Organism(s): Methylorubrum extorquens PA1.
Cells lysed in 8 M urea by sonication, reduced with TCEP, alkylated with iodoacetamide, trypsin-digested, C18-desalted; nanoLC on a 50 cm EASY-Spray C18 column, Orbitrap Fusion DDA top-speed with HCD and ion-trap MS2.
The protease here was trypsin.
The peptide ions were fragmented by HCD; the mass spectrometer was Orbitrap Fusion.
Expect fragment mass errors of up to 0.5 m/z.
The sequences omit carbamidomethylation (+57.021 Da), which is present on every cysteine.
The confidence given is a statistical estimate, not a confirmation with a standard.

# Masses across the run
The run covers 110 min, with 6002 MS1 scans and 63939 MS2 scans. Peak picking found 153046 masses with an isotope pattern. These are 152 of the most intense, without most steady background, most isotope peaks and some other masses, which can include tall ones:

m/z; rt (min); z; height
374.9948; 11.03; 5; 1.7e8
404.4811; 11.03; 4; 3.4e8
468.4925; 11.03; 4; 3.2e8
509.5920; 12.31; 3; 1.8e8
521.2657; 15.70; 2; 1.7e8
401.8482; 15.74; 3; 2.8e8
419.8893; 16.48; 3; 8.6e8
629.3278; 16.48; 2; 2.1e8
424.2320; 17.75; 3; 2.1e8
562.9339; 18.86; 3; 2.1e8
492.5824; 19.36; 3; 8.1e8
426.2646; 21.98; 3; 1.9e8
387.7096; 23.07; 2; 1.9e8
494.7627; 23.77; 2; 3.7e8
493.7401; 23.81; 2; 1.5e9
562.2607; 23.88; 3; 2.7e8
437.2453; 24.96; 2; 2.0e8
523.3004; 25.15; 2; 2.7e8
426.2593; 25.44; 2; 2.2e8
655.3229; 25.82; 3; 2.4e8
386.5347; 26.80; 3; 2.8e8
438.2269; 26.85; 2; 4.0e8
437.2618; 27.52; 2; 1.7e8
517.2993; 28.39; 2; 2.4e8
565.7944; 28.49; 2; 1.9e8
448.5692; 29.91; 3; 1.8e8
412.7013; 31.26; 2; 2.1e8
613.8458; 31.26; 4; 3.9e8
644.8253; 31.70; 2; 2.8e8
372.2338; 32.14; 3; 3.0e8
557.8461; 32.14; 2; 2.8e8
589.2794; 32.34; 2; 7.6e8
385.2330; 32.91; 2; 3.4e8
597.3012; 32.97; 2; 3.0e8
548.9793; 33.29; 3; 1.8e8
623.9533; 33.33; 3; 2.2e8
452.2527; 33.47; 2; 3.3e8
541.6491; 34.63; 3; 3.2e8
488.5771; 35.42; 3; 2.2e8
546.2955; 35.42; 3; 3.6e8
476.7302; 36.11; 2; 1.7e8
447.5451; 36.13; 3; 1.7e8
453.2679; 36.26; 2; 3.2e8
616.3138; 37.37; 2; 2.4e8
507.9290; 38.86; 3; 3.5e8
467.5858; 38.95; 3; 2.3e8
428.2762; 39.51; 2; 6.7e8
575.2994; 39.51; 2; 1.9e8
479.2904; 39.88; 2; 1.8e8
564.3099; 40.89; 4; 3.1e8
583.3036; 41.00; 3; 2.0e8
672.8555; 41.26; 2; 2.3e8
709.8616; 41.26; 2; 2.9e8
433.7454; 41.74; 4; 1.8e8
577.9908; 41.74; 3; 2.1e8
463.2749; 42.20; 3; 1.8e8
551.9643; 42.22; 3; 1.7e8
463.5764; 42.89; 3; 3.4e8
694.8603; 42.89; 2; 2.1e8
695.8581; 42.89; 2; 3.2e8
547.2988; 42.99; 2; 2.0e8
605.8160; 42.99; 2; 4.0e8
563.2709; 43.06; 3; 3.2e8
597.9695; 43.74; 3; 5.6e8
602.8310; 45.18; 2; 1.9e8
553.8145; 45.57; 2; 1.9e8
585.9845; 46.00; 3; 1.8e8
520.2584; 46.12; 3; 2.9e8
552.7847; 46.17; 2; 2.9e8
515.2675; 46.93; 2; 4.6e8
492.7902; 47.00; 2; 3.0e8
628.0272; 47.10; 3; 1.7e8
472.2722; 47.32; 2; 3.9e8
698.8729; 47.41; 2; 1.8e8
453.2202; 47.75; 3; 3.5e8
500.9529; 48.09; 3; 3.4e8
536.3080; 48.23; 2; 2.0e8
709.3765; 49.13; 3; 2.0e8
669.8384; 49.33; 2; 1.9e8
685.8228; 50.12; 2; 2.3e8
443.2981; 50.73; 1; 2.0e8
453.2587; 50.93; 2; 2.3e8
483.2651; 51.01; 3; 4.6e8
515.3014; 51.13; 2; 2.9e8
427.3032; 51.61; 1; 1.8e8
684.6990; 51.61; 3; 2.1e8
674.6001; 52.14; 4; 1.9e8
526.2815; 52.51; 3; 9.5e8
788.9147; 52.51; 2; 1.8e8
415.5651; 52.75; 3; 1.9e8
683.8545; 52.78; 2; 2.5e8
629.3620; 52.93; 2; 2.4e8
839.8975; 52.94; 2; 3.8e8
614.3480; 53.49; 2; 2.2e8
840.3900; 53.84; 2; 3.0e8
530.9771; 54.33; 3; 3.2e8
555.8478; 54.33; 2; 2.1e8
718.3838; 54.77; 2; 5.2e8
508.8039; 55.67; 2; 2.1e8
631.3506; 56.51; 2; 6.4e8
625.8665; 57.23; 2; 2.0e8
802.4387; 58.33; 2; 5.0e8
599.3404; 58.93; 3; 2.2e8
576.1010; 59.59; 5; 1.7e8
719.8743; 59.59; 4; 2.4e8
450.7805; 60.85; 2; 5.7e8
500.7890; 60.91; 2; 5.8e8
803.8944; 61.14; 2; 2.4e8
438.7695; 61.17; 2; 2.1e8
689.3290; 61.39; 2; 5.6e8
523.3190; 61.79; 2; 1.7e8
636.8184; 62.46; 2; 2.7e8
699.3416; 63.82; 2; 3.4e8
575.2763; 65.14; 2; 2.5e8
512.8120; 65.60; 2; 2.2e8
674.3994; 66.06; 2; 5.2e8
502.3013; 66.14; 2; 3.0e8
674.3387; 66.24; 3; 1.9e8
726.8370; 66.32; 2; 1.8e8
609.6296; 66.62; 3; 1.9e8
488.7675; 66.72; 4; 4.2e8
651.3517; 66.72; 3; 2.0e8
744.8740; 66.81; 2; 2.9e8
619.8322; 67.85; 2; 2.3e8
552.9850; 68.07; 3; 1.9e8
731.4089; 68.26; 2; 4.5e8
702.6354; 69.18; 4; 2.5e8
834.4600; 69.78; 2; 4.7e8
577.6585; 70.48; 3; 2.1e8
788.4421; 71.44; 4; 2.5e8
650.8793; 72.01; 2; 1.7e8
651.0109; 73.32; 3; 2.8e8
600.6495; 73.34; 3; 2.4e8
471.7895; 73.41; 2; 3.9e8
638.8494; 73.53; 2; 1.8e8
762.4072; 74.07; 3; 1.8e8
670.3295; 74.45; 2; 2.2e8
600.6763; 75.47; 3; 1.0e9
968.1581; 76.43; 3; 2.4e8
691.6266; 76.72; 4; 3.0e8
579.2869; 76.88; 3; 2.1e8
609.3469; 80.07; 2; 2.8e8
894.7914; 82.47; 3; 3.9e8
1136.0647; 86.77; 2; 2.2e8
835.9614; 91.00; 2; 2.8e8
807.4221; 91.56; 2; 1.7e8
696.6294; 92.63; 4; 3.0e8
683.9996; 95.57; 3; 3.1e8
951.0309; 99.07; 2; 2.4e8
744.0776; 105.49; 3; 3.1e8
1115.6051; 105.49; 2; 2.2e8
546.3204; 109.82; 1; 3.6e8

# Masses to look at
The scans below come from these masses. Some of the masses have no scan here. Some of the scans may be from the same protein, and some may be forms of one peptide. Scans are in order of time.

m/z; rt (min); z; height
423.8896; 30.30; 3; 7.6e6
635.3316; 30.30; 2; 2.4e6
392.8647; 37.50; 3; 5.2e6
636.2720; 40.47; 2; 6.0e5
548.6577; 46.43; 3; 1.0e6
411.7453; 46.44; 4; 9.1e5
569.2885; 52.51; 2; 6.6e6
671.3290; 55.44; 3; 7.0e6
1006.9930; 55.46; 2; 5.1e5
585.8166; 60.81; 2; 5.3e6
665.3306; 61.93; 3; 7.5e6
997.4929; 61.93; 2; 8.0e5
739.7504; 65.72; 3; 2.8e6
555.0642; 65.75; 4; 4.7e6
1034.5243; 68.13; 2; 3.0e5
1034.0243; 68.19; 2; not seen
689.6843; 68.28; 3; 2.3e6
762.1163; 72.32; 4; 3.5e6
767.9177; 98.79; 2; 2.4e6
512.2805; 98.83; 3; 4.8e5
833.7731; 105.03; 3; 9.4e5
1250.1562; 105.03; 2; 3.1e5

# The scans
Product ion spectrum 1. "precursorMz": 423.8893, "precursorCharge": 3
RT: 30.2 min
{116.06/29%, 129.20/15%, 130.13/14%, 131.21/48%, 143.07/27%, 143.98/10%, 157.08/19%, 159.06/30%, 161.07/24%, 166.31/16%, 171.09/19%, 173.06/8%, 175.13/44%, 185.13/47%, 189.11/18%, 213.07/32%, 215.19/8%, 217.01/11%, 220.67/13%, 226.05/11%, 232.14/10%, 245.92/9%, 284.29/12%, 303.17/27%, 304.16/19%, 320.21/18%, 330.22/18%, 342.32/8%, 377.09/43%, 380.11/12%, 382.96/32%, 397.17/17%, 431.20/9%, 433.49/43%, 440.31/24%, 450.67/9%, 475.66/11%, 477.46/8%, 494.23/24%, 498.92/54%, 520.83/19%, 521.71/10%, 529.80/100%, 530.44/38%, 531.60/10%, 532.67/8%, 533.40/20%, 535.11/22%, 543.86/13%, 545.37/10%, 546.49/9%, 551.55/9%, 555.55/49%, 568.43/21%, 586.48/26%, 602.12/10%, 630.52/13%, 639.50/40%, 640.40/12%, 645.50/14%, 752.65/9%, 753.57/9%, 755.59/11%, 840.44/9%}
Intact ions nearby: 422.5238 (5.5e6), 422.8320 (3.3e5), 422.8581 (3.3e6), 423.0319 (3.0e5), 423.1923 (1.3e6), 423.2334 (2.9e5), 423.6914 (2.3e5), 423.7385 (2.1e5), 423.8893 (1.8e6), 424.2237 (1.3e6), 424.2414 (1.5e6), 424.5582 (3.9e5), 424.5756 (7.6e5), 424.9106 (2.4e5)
Annotation: 175.13 y1 +R; 232.14 y2 +G; 303.17 y3 +A; 440.31 y4 +H; 568.43 y5 +Q; 639.50 y6 +A; 320.21 y6++; 752.65 y7 +L; 377.09 y7++; 433.49 y8++ +L; 189.11 b2 +ST; 215.19 y2-NH3; 171.09 b2-H2O; 161.07 a2; 640.40 y6 13C
ID: STTDLLAQHAGR 0.99
Source protein: 1-deoxy-D-xylulose 5-phosphate reductoisomerase (dxr, A0A2N9ASX5, Methylorubrum extorquens)

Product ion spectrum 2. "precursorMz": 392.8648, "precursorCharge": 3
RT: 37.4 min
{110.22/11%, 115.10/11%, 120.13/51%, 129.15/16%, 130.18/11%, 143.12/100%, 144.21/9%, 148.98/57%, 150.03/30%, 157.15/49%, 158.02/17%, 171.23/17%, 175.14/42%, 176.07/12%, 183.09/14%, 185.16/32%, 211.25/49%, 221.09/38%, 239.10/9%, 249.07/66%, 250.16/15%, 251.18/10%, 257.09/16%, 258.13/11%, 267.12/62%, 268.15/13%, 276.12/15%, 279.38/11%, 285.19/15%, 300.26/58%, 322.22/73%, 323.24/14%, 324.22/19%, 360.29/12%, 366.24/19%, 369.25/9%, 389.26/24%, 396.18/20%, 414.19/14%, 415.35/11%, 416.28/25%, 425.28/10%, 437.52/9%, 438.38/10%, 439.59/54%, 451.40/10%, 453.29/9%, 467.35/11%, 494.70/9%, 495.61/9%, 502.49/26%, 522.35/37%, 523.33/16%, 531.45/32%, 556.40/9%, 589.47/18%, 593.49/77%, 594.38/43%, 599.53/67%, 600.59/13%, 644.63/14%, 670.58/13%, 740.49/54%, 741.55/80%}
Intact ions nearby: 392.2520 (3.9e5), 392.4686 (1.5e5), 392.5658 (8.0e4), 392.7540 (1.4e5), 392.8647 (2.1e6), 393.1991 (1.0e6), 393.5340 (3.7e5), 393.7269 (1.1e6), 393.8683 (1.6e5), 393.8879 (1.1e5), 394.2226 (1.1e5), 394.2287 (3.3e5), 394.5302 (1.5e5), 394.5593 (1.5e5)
Annotation: 175.14 y1 +R; 322.22 y2 +F; 451.40 y3 +E; 522.35 y4 +A; 593.49 y5 +A; 740.49 y6 +F; 439.59 y7++ +H; 171.23 b2 +AV; 300.26 b3 +E; 157.15 y1-H2O; 143.12 a2; 110.22 imm H; 120.13 imm F; 523.33 y4 13C
ID: AVEHFAAEFR 0.99
Source protein: 1-deoxy-D-xylulose 5-phosphate reductoisomerase (dxr, A0A2N9ASX5, Methylorubrum extorquens)

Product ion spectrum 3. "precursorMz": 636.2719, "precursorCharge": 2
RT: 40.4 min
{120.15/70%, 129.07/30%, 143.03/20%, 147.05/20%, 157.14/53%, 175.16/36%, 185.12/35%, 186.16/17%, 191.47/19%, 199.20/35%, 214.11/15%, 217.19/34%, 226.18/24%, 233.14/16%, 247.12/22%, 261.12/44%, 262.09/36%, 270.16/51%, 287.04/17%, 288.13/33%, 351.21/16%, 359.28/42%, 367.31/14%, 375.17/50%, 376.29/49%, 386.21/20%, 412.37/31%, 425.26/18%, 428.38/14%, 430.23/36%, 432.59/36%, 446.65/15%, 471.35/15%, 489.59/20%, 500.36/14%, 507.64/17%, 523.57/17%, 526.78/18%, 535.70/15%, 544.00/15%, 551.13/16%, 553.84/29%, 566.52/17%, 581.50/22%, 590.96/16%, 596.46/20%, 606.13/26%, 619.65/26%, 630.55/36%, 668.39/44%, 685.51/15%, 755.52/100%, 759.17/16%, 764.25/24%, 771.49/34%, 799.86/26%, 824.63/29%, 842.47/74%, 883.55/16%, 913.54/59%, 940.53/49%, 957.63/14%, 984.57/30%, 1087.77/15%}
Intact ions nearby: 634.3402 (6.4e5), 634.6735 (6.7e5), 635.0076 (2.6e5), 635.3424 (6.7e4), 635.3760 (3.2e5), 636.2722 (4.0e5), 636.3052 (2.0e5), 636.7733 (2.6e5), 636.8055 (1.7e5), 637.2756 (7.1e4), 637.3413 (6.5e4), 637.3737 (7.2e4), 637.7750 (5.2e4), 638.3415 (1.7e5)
Annotation: no assignments
ID: no reliable match

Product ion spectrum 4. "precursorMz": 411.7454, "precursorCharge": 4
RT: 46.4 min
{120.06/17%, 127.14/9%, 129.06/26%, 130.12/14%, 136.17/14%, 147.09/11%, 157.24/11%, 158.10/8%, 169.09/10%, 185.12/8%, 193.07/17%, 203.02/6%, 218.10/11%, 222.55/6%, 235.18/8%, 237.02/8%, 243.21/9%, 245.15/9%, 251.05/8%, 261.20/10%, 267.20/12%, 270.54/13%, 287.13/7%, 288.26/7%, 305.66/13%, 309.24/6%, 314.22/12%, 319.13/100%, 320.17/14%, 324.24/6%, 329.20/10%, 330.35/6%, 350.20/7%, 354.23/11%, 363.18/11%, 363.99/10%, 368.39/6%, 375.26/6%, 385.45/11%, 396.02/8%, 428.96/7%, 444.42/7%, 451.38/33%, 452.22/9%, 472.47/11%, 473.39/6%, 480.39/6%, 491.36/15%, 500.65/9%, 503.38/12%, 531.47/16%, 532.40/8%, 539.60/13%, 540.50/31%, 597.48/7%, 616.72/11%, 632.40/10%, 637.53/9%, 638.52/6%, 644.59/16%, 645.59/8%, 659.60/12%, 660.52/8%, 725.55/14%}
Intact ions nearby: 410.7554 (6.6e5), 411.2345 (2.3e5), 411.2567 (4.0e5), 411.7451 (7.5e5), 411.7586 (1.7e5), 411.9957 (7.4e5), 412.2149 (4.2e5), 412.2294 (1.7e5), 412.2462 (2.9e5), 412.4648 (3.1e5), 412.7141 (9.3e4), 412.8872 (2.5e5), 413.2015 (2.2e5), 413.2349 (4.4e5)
Annotation: 147.09 y1 +K; 659.60 y7; 451.38 y10++ +GGK; 531.47 b5; 644.59 b6 +L; 725.55 b7-H2O; 532.40 b5 13C; 645.59 b6 13C
ID: FRVGALVGGKDAAALAK 0.99
Source protein: 1-deoxy-D-xylulose 5-phosphate reductoisomerase (dxr, A0A2N9ASX5, Methylorubrum extorquens)

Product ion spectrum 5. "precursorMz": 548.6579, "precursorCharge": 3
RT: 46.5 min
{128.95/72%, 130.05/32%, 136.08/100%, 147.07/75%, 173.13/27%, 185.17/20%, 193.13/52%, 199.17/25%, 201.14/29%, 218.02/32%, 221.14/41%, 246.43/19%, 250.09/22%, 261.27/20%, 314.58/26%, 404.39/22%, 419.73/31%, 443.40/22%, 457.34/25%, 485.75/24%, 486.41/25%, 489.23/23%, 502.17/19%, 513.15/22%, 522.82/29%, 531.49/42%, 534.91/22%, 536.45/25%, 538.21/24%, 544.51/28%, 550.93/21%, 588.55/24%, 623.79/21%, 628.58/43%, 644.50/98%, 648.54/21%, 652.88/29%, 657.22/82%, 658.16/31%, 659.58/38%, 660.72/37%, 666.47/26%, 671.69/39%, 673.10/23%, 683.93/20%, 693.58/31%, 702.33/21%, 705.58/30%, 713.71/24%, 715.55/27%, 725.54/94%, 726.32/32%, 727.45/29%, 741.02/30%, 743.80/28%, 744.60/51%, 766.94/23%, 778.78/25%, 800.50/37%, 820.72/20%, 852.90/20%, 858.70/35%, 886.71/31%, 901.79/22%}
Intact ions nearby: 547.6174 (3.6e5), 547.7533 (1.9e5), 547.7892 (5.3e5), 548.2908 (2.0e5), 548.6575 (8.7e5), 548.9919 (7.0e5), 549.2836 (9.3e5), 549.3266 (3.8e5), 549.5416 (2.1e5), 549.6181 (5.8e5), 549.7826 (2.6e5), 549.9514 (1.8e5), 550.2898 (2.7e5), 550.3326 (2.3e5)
The same neutral mass as scan 4, at another charge and at about the same time. The peaks in common include scan 4's b5, b6, y1 and y7.
Annotation: 147.07 y1 +K; 218.02 y2 +A; 544.51 y6; 659.58 y7 +D; 531.49 b5; 644.50 b6 +L; 800.50 b8 +VG; 550.93 b11++ +GKD; 201.14 y2-NH3; 725.54 b7-H2O; 648.54 b14-H2O++; 715.55 a7
ID: FRVGALVGGKDAAALAK 0.99
Source protein: 1-deoxy-D-xylulose 5-phosphate reductoisomerase (dxr, A0A2N9ASX5, Methylorubrum extorquens)

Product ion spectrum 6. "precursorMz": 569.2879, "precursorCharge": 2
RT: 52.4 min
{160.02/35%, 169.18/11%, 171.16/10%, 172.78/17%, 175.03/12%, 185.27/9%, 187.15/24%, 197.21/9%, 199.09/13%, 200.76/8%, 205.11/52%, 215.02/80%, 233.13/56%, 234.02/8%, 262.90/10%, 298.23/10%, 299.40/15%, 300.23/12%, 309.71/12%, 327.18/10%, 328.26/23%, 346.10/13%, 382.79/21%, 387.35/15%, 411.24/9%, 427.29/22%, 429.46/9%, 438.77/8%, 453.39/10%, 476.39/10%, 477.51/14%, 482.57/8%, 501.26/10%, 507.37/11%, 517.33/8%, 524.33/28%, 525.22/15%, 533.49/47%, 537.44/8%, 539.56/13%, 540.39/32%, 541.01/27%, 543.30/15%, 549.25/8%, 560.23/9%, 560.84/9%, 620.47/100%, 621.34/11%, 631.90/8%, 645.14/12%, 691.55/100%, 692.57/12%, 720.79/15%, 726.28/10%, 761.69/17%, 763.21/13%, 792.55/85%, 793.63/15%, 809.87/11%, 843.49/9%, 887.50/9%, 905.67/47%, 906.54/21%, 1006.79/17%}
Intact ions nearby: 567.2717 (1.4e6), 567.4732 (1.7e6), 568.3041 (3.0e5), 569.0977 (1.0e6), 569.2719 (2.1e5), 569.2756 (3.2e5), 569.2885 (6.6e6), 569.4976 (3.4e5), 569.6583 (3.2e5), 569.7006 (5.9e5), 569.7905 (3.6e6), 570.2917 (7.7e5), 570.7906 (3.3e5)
Annotation: 476.39 y4; 533.49 y5 +G; 620.47 y6 +S; 691.55 y7 +A; 792.55 y8 +T; 905.67 y9 +L; 453.39 y9++; 1006.79 y10 +T; 233.13 b2 +MT; 328.26 b3-H2O; 429.46 b4-H2O; 621.34 y6 13C; 692.57 y7 13C; 793.63 y8 13C; 906.54 y9 13C
ID: MTLTASGGPFR 0.99
Source protein: 1-deoxy-D-xylulose 5-phosphate reductoisomerase (dxr, A0A2N9ASX5, Methylorubrum extorquens)

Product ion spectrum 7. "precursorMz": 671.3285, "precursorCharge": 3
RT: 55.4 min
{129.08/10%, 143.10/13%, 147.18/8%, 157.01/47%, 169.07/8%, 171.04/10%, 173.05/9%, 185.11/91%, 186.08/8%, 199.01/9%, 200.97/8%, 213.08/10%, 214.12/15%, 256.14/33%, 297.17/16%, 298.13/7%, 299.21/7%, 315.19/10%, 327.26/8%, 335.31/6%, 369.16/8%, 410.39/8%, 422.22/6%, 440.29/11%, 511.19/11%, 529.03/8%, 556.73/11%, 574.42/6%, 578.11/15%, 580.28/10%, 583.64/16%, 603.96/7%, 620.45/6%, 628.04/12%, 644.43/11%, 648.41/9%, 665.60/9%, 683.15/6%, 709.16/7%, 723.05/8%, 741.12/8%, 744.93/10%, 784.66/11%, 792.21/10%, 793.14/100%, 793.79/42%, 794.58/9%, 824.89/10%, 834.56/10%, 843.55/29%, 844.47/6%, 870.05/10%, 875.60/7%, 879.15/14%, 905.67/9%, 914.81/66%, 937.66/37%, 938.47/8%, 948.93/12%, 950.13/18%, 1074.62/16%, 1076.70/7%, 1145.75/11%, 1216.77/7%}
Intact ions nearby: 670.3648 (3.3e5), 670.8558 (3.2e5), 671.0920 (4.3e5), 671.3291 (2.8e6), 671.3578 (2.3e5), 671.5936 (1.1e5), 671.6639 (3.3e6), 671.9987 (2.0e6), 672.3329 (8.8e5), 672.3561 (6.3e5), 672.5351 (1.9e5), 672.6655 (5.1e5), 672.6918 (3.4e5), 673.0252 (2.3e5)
Annotation: 147.18 y1 +K; 335.31 y3 +GM; 937.66 y8; 1074.62 y9 +H; 1145.75 y10 +A; 1216.77 y11 +A; 644.43 y12++ +A; 709.16 y13++ +E; 793.14 y15++ +PA; 843.55 y16++ +T; 879.15 y17++ +A; 914.81 y18++ +A; 950.13 y19++ +A; 185.11 b2 +IA; 256.14 b3 +A; 327.26 b4 +A; 834.56 y16-H2O++; 870.05 y17-H2O++; 905.67 y18-H2O++; 410.39 b5-H2O; 578.11 b13-H2O++; 157.01 a2; 665.60 prec-H2O+++
ID: IAAATPAEAAAHPTWSMGMK 0.99
Source protein: 1-deoxy-D-xylulose 5-phosphate reductoisomerase (dxr, A0A2N9ASX5, Methylorubrum extorquens)

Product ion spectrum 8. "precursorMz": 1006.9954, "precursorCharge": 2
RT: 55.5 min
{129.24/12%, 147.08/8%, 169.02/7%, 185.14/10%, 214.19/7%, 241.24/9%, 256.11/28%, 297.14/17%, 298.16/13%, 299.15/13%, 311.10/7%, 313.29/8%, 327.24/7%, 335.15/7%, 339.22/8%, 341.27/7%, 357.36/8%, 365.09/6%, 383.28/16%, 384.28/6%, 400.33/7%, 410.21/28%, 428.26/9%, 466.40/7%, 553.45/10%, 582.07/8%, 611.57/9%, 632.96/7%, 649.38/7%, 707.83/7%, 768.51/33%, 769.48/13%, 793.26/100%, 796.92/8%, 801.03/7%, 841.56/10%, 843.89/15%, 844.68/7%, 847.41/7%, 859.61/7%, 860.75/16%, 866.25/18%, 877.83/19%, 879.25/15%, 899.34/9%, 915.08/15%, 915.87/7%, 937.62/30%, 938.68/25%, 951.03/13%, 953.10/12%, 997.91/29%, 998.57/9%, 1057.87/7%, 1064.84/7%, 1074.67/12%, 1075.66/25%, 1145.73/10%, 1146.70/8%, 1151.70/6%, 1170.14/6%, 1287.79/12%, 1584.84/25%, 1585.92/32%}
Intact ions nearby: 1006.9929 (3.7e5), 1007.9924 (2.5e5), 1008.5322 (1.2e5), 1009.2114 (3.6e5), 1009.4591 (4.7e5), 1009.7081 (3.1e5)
Annotation: 147.08 y1 +K; 335.15 y3 +GM; 466.40 y4 +M; 553.45 y5 +S; 937.62 y8 +PTW; 1074.67 y9 +H; 1145.73 y10 +A; 1287.79 y12 +AA; 1584.84 y15 +PAE; 793.26 y15++; 843.89 y16++ +T; 879.25 y17++ +A; 185.14 b2 +IA; 256.11 b3 +A; 327.24 b4 +A; 428.26 b5 +T; 1075.66 b12; 129.24 y1-H2O; 410.21 b5-H2O; 1057.87 b12-H2O; 400.33 a5; 768.51 a9; 997.91 prec-H2O++; 1146.70 y10 13C
ID: IAAATPAEAAAHPTWSMGMK with an M+1 precursor 0.99
Source protein: 1-deoxy-D-xylulose 5-phosphate reductoisomerase (dxr, A0A2N9ASX5, Methylorubrum extorquens)

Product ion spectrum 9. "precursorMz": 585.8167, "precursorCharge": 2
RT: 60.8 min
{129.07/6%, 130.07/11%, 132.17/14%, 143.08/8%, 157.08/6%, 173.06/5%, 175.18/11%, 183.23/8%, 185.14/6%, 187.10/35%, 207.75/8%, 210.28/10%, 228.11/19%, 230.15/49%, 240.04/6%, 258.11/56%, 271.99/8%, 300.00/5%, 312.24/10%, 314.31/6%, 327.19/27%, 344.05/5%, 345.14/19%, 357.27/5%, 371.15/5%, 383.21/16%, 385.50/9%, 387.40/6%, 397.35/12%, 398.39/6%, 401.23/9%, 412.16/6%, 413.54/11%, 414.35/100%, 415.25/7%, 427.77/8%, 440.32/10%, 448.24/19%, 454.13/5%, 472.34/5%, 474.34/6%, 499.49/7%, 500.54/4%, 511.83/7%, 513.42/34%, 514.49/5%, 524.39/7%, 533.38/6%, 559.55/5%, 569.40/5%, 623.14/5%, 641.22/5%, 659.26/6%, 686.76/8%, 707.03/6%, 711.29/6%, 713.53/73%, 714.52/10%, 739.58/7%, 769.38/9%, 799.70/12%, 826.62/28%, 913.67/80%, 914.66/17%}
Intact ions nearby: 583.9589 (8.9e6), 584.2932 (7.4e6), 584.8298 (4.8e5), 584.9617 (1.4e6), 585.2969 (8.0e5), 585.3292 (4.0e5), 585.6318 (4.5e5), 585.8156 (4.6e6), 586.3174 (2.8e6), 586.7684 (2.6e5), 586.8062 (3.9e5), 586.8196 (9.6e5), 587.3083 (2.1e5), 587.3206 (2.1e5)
Annotation: 175.18 y1 +R; 414.35 y4 +PAA; 513.42 y5 +V; 713.53 y7 +EA; 357.27 y7++; 826.62 y8 +L; 913.67 y9 +S; 258.11 b2 +AW; 345.14 b3 +S; 397.35 y4-NH3; 327.19 b3-H2O; 440.32 b4-H2O; 569.40 b5-H2O; 230.15 a2; 415.25 y4 13C; 514.49 y5 13C; 714.52 y7 13C; 914.66 y9 13C
ID: AWSLEAVPAAR 0.99
Source protein: 1-deoxy-D-xylulose 5-phosphate reductoisomerase (dxr, A0A2N9ASX5, Methylorubrum extorquens)

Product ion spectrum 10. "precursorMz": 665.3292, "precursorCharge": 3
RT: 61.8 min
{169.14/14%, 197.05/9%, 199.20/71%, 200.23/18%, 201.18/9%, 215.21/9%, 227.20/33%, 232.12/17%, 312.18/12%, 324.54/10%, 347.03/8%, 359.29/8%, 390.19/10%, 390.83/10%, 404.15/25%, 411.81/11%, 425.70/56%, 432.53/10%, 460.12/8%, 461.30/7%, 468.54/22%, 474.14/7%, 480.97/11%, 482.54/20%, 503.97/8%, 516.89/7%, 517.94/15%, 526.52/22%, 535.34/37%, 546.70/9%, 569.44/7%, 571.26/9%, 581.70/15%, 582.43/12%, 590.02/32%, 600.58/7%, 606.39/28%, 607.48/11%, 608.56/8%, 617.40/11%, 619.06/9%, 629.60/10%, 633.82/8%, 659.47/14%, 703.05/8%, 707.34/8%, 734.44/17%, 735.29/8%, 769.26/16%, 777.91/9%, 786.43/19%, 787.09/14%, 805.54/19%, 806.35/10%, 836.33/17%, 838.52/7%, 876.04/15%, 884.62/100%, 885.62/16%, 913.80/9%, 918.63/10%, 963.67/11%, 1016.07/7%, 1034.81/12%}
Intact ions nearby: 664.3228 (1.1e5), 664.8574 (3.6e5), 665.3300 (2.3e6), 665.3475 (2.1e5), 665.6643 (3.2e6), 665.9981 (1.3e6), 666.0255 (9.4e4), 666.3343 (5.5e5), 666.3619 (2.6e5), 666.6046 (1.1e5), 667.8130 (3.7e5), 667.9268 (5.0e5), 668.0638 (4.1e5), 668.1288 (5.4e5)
Annotation: 232.12 y2 +GR; 404.15 y4 +GD; 535.34 y5 +M; 606.39 y6 +A; 734.44 y7 +Q; 805.54 y8 +A; 918.63 y9 +L; 460.12 y9++; 786.43 y15++; 836.33 y16++ +V; 884.62 y17++ +P; 590.02 y17+++; 227.20 b2 +IL; 215.21 y2-NH3; 199.20 a2; 659.47 prec-H2O+++; 735.29 y7 13C; 806.35 y8 13C
ID: ILPVDSEHNALAQAMGDGR 0.99
Source protein: 1-deoxy-D-xylulose 5-phosphate reductoisomerase (dxr, A0A2N9ASX5, Methylorubrum extorquens)

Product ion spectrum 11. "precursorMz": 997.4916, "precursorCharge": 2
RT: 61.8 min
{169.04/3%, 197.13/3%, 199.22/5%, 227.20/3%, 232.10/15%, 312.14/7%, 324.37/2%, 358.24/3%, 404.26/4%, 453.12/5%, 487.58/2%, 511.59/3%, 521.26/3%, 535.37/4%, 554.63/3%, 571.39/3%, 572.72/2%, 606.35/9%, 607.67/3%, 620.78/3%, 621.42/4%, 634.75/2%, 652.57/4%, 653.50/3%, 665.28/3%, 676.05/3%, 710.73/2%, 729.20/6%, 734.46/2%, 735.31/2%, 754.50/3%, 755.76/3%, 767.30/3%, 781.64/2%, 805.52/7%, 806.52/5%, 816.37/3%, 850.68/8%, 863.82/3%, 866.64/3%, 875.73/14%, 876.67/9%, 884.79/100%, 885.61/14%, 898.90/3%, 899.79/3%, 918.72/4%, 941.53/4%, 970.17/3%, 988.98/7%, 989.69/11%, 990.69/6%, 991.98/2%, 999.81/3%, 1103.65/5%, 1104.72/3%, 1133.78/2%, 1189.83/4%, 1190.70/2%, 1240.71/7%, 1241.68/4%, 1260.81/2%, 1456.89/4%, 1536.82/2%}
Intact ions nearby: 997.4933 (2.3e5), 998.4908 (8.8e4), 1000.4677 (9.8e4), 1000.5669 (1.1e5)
The same neutral mass as scan 10, in a different charge state and at about the same time. Recurring here: scan 10's b2, y2, y4, y5, y6, y7, y8 and y17++.
Annotation: 232.10 y2 +GR; 404.26 y4 +GD; 535.37 y5 +M; 606.35 y6 +A; 734.46 y7 +Q; 805.52 y8 +A; 989.69 y10 +AL; 1103.65 y11 +N; 1240.71 y12 +H; 1456.89 y14 +SE; 884.79 y17++ +PVD; 227.20 b2 +IL; 324.37 b3 +P; 754.50 b7; 1189.83 b11; 1260.81 b12 +A; 875.73 y17-H2O++; 199.22 a2; 990.69 y10 13C; 1104.72 y11 13C; 1190.70 b11 13C; 1241.68 y12 13C
ID: ILPVDSEHNALAQAMGDGR 0.99
Source protein: 1-deoxy-D-xylulose 5-phosphate reductoisomerase (dxr, A0A2N9ASX5, Methylorubrum extorquens)

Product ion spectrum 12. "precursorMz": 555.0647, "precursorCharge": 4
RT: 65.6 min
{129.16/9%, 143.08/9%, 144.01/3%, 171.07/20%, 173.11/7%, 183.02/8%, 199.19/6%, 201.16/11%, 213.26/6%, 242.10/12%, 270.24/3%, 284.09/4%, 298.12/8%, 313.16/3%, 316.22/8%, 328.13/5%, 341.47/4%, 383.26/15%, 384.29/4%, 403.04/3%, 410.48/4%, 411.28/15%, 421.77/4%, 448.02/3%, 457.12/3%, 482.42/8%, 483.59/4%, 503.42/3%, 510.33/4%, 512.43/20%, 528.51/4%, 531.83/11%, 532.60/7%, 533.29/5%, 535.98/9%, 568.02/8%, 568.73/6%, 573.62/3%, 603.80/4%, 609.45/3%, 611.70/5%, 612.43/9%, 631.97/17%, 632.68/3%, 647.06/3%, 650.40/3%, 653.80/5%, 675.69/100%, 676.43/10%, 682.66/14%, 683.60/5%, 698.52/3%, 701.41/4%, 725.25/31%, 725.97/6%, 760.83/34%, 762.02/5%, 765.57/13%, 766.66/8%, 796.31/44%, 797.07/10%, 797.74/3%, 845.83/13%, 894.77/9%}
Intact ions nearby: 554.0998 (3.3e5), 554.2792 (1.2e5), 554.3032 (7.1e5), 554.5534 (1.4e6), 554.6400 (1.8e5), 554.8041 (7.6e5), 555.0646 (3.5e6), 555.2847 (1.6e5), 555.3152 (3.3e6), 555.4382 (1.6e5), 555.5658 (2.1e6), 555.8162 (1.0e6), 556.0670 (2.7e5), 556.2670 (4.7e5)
Annotation: 765.57 y7; 383.26 y7++; 568.02 y11++; 631.97 y13++ +GA; 675.69 y14++ +S; 725.25 y15++ +V; 760.83 y16++ +A; 796.31 y17++ +A; 845.83 y18++ +V; 201.16 b2 +EA; 316.22 b3 +D; 698.52 b7; 894.77 b19++; 650.40 y6-H2O; 298.12 b3-H2O; 411.28 b4-H2O; 510.33 b5-H2O; 173.11 a2; 766.66 y7 13C
ID: EADIVVAAVSGAAGLKPTHAALR 0.99
Source protein: 1-deoxy-D-xylulose 5-phosphate reductoisomerase (dxr, A0A2N9ASX5, Methylorubrum extorquens)

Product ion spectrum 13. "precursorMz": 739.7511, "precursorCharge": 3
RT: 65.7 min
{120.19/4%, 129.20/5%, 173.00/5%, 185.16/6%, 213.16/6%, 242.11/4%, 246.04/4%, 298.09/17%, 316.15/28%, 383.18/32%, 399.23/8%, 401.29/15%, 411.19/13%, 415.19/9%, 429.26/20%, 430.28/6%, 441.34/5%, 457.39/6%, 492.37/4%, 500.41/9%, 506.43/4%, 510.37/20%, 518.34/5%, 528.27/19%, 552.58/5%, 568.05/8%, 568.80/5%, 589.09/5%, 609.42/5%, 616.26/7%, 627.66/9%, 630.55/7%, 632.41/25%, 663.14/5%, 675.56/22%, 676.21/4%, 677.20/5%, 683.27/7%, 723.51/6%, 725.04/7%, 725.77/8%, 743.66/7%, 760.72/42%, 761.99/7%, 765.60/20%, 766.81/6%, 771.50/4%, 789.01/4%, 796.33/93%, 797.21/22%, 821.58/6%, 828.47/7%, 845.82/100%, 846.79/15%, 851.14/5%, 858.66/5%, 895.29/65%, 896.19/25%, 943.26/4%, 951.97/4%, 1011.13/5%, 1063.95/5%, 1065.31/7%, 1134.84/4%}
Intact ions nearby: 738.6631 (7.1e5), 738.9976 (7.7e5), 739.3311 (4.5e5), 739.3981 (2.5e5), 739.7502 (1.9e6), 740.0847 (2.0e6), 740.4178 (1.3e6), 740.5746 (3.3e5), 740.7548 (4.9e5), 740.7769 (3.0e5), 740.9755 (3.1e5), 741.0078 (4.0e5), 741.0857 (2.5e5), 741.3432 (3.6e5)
Same neutral mass as scan 12, in a different charge state and at about the same time. The peaks in common include scan 12's y7, y7++, y11++, y14++, y15++, y16++, y17++ and y18++.
Annotation: 765.60 y7; 383.18 y7++; 1134.84 y11; 568.05 y11++; 675.56 y14++ +SGA; 725.04 y15++ +V; 760.72 y16++ +A; 796.33 y17++ +A; 845.82 y18++ +V; 895.29 y19++ +V; 316.15 b3 +EAD; 429.26 b4 +I; 528.27 b5 +V; 298.09 b3-H2O; 411.19 b4-H2O; 510.37 b5-H2O; 609.42 b6-H2O; 401.29 a4; 500.41 a5
ID: EADIVVAAVSGAAGLKPTHAALR 0.99
Source protein: 1-deoxy-D-xylulose 5-phosphate reductoisomerase (dxr, A0A2N9ASX5, Methylorubrum extorquens)

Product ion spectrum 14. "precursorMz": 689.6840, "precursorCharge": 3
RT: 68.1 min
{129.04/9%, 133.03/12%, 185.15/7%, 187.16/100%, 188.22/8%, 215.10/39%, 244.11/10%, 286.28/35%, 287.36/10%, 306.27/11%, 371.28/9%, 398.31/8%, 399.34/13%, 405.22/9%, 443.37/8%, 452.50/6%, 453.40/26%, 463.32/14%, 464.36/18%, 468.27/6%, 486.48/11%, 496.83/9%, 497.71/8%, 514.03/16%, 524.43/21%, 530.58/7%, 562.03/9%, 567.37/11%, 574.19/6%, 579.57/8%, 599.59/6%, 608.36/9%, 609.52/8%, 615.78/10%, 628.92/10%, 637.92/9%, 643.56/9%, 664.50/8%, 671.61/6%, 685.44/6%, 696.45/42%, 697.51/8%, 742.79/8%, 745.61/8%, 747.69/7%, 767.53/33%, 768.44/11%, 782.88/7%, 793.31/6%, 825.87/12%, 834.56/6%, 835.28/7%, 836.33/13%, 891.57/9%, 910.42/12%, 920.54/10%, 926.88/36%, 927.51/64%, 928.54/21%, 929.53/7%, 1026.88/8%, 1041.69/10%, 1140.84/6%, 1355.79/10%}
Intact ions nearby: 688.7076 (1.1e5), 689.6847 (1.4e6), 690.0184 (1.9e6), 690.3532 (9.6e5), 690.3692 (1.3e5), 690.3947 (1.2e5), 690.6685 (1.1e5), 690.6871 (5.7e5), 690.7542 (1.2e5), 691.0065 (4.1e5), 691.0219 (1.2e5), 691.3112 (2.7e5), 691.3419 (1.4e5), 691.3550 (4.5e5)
Annotation: 306.27 y2 +MR; 453.40 y3 +F; 524.43 y4 +A; 696.45 y6 +GD; 767.53 y7 +A; 927.51 y8 +C; 464.36 y8++; 514.03 y9++ +V; 1355.79 y12 +ESL; 742.79 y13++ +K; 835.28 y15++ +AN; 891.57 y16++ +L; 926.88 y17++ +A; 215.10 b2 +TI; 286.28 b3 +A; 399.34 b4 +L; 1041.69 b10; 1140.84 b11 +V; 910.42 y8-NH3; 452.50 b5-H2O; 567.37 b6-NH3; 187.16 a2; 697.51 y6 13C; 768.44 y7 13C
ID: TIALANKESLVCAGDAFMR 0.99
Source protein: 1-deoxy-D-xylulose 5-phosphate reductoisomerase (dxr, A0A2N9ASX5, Methylorubrum extorquens)

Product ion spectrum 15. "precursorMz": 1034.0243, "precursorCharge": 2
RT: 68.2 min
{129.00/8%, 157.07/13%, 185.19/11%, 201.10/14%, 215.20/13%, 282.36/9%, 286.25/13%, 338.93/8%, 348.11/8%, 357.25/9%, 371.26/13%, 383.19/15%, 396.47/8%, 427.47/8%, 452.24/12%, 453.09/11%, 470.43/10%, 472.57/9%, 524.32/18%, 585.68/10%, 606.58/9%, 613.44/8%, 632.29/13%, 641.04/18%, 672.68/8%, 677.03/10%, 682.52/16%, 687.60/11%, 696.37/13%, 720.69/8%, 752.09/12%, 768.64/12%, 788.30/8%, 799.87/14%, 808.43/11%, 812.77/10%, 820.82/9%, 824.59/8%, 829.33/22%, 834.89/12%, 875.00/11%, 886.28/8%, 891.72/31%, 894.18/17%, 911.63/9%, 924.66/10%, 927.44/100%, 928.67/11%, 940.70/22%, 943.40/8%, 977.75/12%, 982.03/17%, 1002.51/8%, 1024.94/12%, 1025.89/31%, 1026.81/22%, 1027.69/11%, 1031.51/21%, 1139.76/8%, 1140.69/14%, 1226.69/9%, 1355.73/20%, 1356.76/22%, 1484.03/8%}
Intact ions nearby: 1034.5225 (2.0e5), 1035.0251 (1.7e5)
Same neutral mass as scan 14, at another charge and at about the same time. The peaks in common include scan 14's b3, b11, y4, y6, y8, y12, y15++ and y16++.
Annotation: 524.32 y4; 696.37 y6 +GD; 927.44 y8 +CA; 1139.76 y10 +LV; 1226.69 y11 +S; 1355.73 y12 +E; 834.89 y15++ +ANK; 891.72 y16++ +L; 215.20 b2 +TI; 286.25 b3 +A; 470.43 b5 +LA; 1140.69 b11; 157.07 y1-H2O; 824.59 b8-NH3; 911.63 b9-NH3; 371.26 a4; 1024.94 prec-H2O++; 1025.89 prec-NH3++
ID: TIALANKESLVCAGDAFMR 0.99
Source protein: 1-deoxy-D-xylulose 5-phosphate reductoisomerase (dxr, A0A2N9ASX5, Methylorubrum extorquens)

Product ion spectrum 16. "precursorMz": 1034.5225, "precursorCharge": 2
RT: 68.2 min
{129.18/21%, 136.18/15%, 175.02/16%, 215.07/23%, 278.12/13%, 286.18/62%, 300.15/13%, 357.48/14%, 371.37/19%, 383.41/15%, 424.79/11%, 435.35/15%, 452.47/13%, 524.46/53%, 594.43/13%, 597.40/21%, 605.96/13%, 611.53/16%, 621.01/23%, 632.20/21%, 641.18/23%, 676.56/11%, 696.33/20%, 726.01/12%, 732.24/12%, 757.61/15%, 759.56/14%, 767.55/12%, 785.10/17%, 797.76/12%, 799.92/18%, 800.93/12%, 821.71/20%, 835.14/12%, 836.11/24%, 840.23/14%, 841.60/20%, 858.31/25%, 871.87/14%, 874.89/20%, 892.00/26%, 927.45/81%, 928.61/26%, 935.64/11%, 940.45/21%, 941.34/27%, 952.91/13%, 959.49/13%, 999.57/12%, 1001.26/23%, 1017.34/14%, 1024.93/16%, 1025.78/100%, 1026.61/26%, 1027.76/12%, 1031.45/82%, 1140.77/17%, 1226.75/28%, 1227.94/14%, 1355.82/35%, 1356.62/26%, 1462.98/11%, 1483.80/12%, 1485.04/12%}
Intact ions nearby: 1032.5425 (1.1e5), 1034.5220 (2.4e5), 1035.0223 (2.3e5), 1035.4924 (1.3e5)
Annotation: 175.02 y1 +R; 524.46 y4 +AFM; 696.33 y6 +GD; 767.55 y7 +A; 927.45 y8 +C; 1226.75 y11 +SLV; 1355.82 y12 +E; 1483.80 y13 +K; 835.14 y15++ +AN; 215.07 b2 +TI; 286.18 b3 +A; 841.60 b8; 1140.77 b11 +SLV; 435.35 y3-H2O; 452.47 b5-H2O; 371.37 a4; 1227.94 y11 13C; 1356.62 y12 13C
ID: TIALANKESLVCAGDAFMR with an M+1 precursor 0.99
Source protein: 1-deoxy-D-xylulose 5-phosphate reductoisomerase (dxr, A0A2N9ASX5, Methylorubrum extorquens)

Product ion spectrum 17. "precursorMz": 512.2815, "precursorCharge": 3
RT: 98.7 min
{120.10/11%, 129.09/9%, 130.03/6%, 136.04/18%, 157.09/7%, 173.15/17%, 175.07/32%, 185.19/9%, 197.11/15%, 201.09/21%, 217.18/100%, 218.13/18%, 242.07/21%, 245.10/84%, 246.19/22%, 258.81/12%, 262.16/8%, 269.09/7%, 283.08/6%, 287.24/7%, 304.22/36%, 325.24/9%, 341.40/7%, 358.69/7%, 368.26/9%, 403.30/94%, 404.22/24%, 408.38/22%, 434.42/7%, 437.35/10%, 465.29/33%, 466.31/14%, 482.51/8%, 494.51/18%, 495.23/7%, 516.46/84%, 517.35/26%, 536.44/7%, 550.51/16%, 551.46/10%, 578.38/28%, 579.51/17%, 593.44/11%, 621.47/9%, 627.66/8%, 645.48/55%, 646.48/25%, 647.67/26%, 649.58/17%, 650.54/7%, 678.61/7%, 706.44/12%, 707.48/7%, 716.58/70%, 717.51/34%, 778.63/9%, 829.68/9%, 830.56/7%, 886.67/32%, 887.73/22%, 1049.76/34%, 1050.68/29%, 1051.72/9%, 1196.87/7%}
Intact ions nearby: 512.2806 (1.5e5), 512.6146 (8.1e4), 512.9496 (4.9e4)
Annotation: 175.07 y1 +R; 304.22 y2 +E; 403.30 y3 +V; 516.46 y4 +L; 258.81 y4++; 645.48 y5 +E; 716.58 y6 +A; 358.69 y6++; 829.68 y7 +I; 886.67 y8 +G; 1049.76 y9 +Y; 1196.87 y10 +F; 647.67 y11++ +P; 129.09 b2 +GA; 242.07 b3 +I; 649.58 b6 +PFY; 706.44 b7 +G; 157.09 y1-H2O; 287.24 y2-NH3; 621.47 a6; 120.10 imm F; 136.04 imm Y; 404.22 y3 13C; 517.35 y4 13C; 646.48 y5 13C; 650.54 b6 13C; 707.48 b7 13C; 717.51 y6 13C; 887.73 y8 13C
ID: GAIPFYGIAELVER 0.99
Source protein: 1-deoxy-D-xylulose 5-phosphate reductoisomerase (dxr, A0A2N9ASX5, Methylorubrum extorquens)

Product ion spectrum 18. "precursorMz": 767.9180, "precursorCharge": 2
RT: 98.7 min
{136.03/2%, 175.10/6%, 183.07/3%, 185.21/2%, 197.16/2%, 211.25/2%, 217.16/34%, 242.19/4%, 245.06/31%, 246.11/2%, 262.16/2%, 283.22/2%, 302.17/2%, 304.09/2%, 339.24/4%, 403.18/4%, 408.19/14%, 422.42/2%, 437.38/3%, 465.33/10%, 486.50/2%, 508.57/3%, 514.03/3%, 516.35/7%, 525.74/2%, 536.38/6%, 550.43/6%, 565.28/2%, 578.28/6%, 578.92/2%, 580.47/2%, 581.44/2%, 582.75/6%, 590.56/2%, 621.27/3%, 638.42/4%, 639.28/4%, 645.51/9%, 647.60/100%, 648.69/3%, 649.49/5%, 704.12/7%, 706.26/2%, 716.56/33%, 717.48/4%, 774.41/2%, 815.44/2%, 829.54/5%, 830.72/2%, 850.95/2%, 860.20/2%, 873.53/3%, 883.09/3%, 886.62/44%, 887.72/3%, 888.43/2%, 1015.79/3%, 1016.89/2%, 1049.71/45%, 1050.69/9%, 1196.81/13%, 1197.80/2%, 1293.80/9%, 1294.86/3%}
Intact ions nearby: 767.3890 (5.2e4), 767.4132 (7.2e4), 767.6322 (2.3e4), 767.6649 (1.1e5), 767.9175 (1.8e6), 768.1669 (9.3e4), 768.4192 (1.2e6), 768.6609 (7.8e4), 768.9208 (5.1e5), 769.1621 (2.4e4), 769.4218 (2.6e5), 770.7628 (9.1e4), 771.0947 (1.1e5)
The same neutral mass as scan 17, in a different charge state and at about the same time. The peaks in common include that scan's y4, y5, y6, y7, y8, y9, y10 and y11++.
Annotation: 175.10 y1 +R; 304.09 y2 +E; 403.18 y3 +V; 516.35 y4 +L; 645.51 y5 +E; 716.56 y6 +A; 829.54 y7 +I; 886.62 y8 +G; 1049.71 y9 +Y; 1196.81 y10 +F; 1293.80 y11 +P; 647.60 y11++; 704.12 y12++ +I; 242.19 b3 +GAI; 339.24 b4 +P; 486.50 b5 +F; 649.49 b6 +Y; 717.48 y6 13C; 830.72 y7 13C; 887.72 y8 13C; 1050.69 y9 13C; 1197.80 y10 13C; 1294.86 y11 13C
ID: GAIPFYGIAELVER 0.99
Source protein: 1-deoxy-D-xylulose 5-phosphate reductoisomerase (dxr, A0A2N9ASX5, Methylorubrum extorquens)

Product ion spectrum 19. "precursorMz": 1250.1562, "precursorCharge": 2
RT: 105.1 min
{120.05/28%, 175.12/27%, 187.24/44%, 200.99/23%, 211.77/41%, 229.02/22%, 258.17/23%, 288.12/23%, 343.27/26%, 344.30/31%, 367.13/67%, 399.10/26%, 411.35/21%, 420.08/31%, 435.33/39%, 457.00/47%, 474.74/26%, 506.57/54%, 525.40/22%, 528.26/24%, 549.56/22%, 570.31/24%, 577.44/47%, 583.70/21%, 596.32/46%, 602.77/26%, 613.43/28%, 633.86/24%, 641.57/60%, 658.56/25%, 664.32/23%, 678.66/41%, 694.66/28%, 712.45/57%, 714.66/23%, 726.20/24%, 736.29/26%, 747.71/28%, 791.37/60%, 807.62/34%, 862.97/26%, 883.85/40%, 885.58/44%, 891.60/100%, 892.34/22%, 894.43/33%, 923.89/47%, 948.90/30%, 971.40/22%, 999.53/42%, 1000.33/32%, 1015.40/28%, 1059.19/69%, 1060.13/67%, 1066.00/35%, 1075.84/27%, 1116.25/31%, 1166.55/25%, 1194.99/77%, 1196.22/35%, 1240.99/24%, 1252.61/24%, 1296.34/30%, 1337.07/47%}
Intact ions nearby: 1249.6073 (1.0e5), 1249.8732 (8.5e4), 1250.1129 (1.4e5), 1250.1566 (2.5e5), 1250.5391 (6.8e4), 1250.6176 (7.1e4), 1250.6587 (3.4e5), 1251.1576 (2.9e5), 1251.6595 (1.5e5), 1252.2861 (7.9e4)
Annotation: 175.12 y1 +R; 435.33 y3 +FI; 506.57 y4 +A; 577.44 y5 +A; 747.71 y7 +AV; 570.31 b7; 712.45 b9 +AA; 658.56 y6-H2O; 613.43 a8; 120.05 imm F
ID: AALAEGGAAPTVMNAANEIAVAAFIR 0.90
Source protein: 1-deoxy-D-xylulose 5-phosphate reductoisomerase (dxr, A0A2N9ASX5, Methylorubrum extorquens)

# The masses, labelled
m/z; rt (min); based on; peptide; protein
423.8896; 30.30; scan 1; STTDLLAQHAGR; dxr
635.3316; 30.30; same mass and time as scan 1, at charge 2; STTDLLAQHAGR; dxr
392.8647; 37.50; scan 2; AVEHFAAEFR; dxr
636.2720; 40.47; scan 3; no label; -
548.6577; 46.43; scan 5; FRVGALVGGKDAAALAK; dxr
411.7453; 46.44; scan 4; FRVGALVGGKDAAALAK; dxr
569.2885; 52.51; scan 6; MTLTASGGPFR; dxr
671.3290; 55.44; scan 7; IAAATPAEAAAHPTWSMGMK; dxr
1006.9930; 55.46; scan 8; IAAATPAEAAAHPTWSMGMK with an M+1 precursor; dxr
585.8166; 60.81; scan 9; AWSLEAVPAAR; dxr
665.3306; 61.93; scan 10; ILPVDSEHNALAQAMGDGR; dxr
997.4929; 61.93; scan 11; ILPVDSEHNALAQAMGDGR; dxr
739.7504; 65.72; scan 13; EADIVVAAVSGAAGLKPTHAALR; dxr
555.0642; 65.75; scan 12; EADIVVAAVSGAAGLKPTHAALR; dxr
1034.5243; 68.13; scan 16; TIALANKESLVCAGDAFMR with an M+1 precursor; dxr
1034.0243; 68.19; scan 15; TIALANKESLVCAGDAFMR; dxr
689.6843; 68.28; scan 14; TIALANKESLVCAGDAFMR; dxr
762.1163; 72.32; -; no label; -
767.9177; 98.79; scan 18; GAIPFYGIAELVER; dxr
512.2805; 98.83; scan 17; GAIPFYGIAELVER; dxr
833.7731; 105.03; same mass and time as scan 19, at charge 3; AALAEGGAAPTVMNAANEIAVAAFIR; dxr
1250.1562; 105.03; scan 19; AALAEGGAAPTVMNAANEIAVAAFIR; dxr

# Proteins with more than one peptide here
- Scans 1, 2, 4, 5, 6, 7, 8, 9, 10, 11, 12, 13, 14, 15, 16, 17, 18 and 19: 11 peptides of 1-deoxy-D-xylulose 5-phosphate reductoisomerase (dxr, A0A2N9ASX5, Methylorubrum extorquens). These scans cover residues 17-45, 91-113, 117-135, 144-162, 169-179, 186-205, 312-361 and 379-389 of its 392 residues.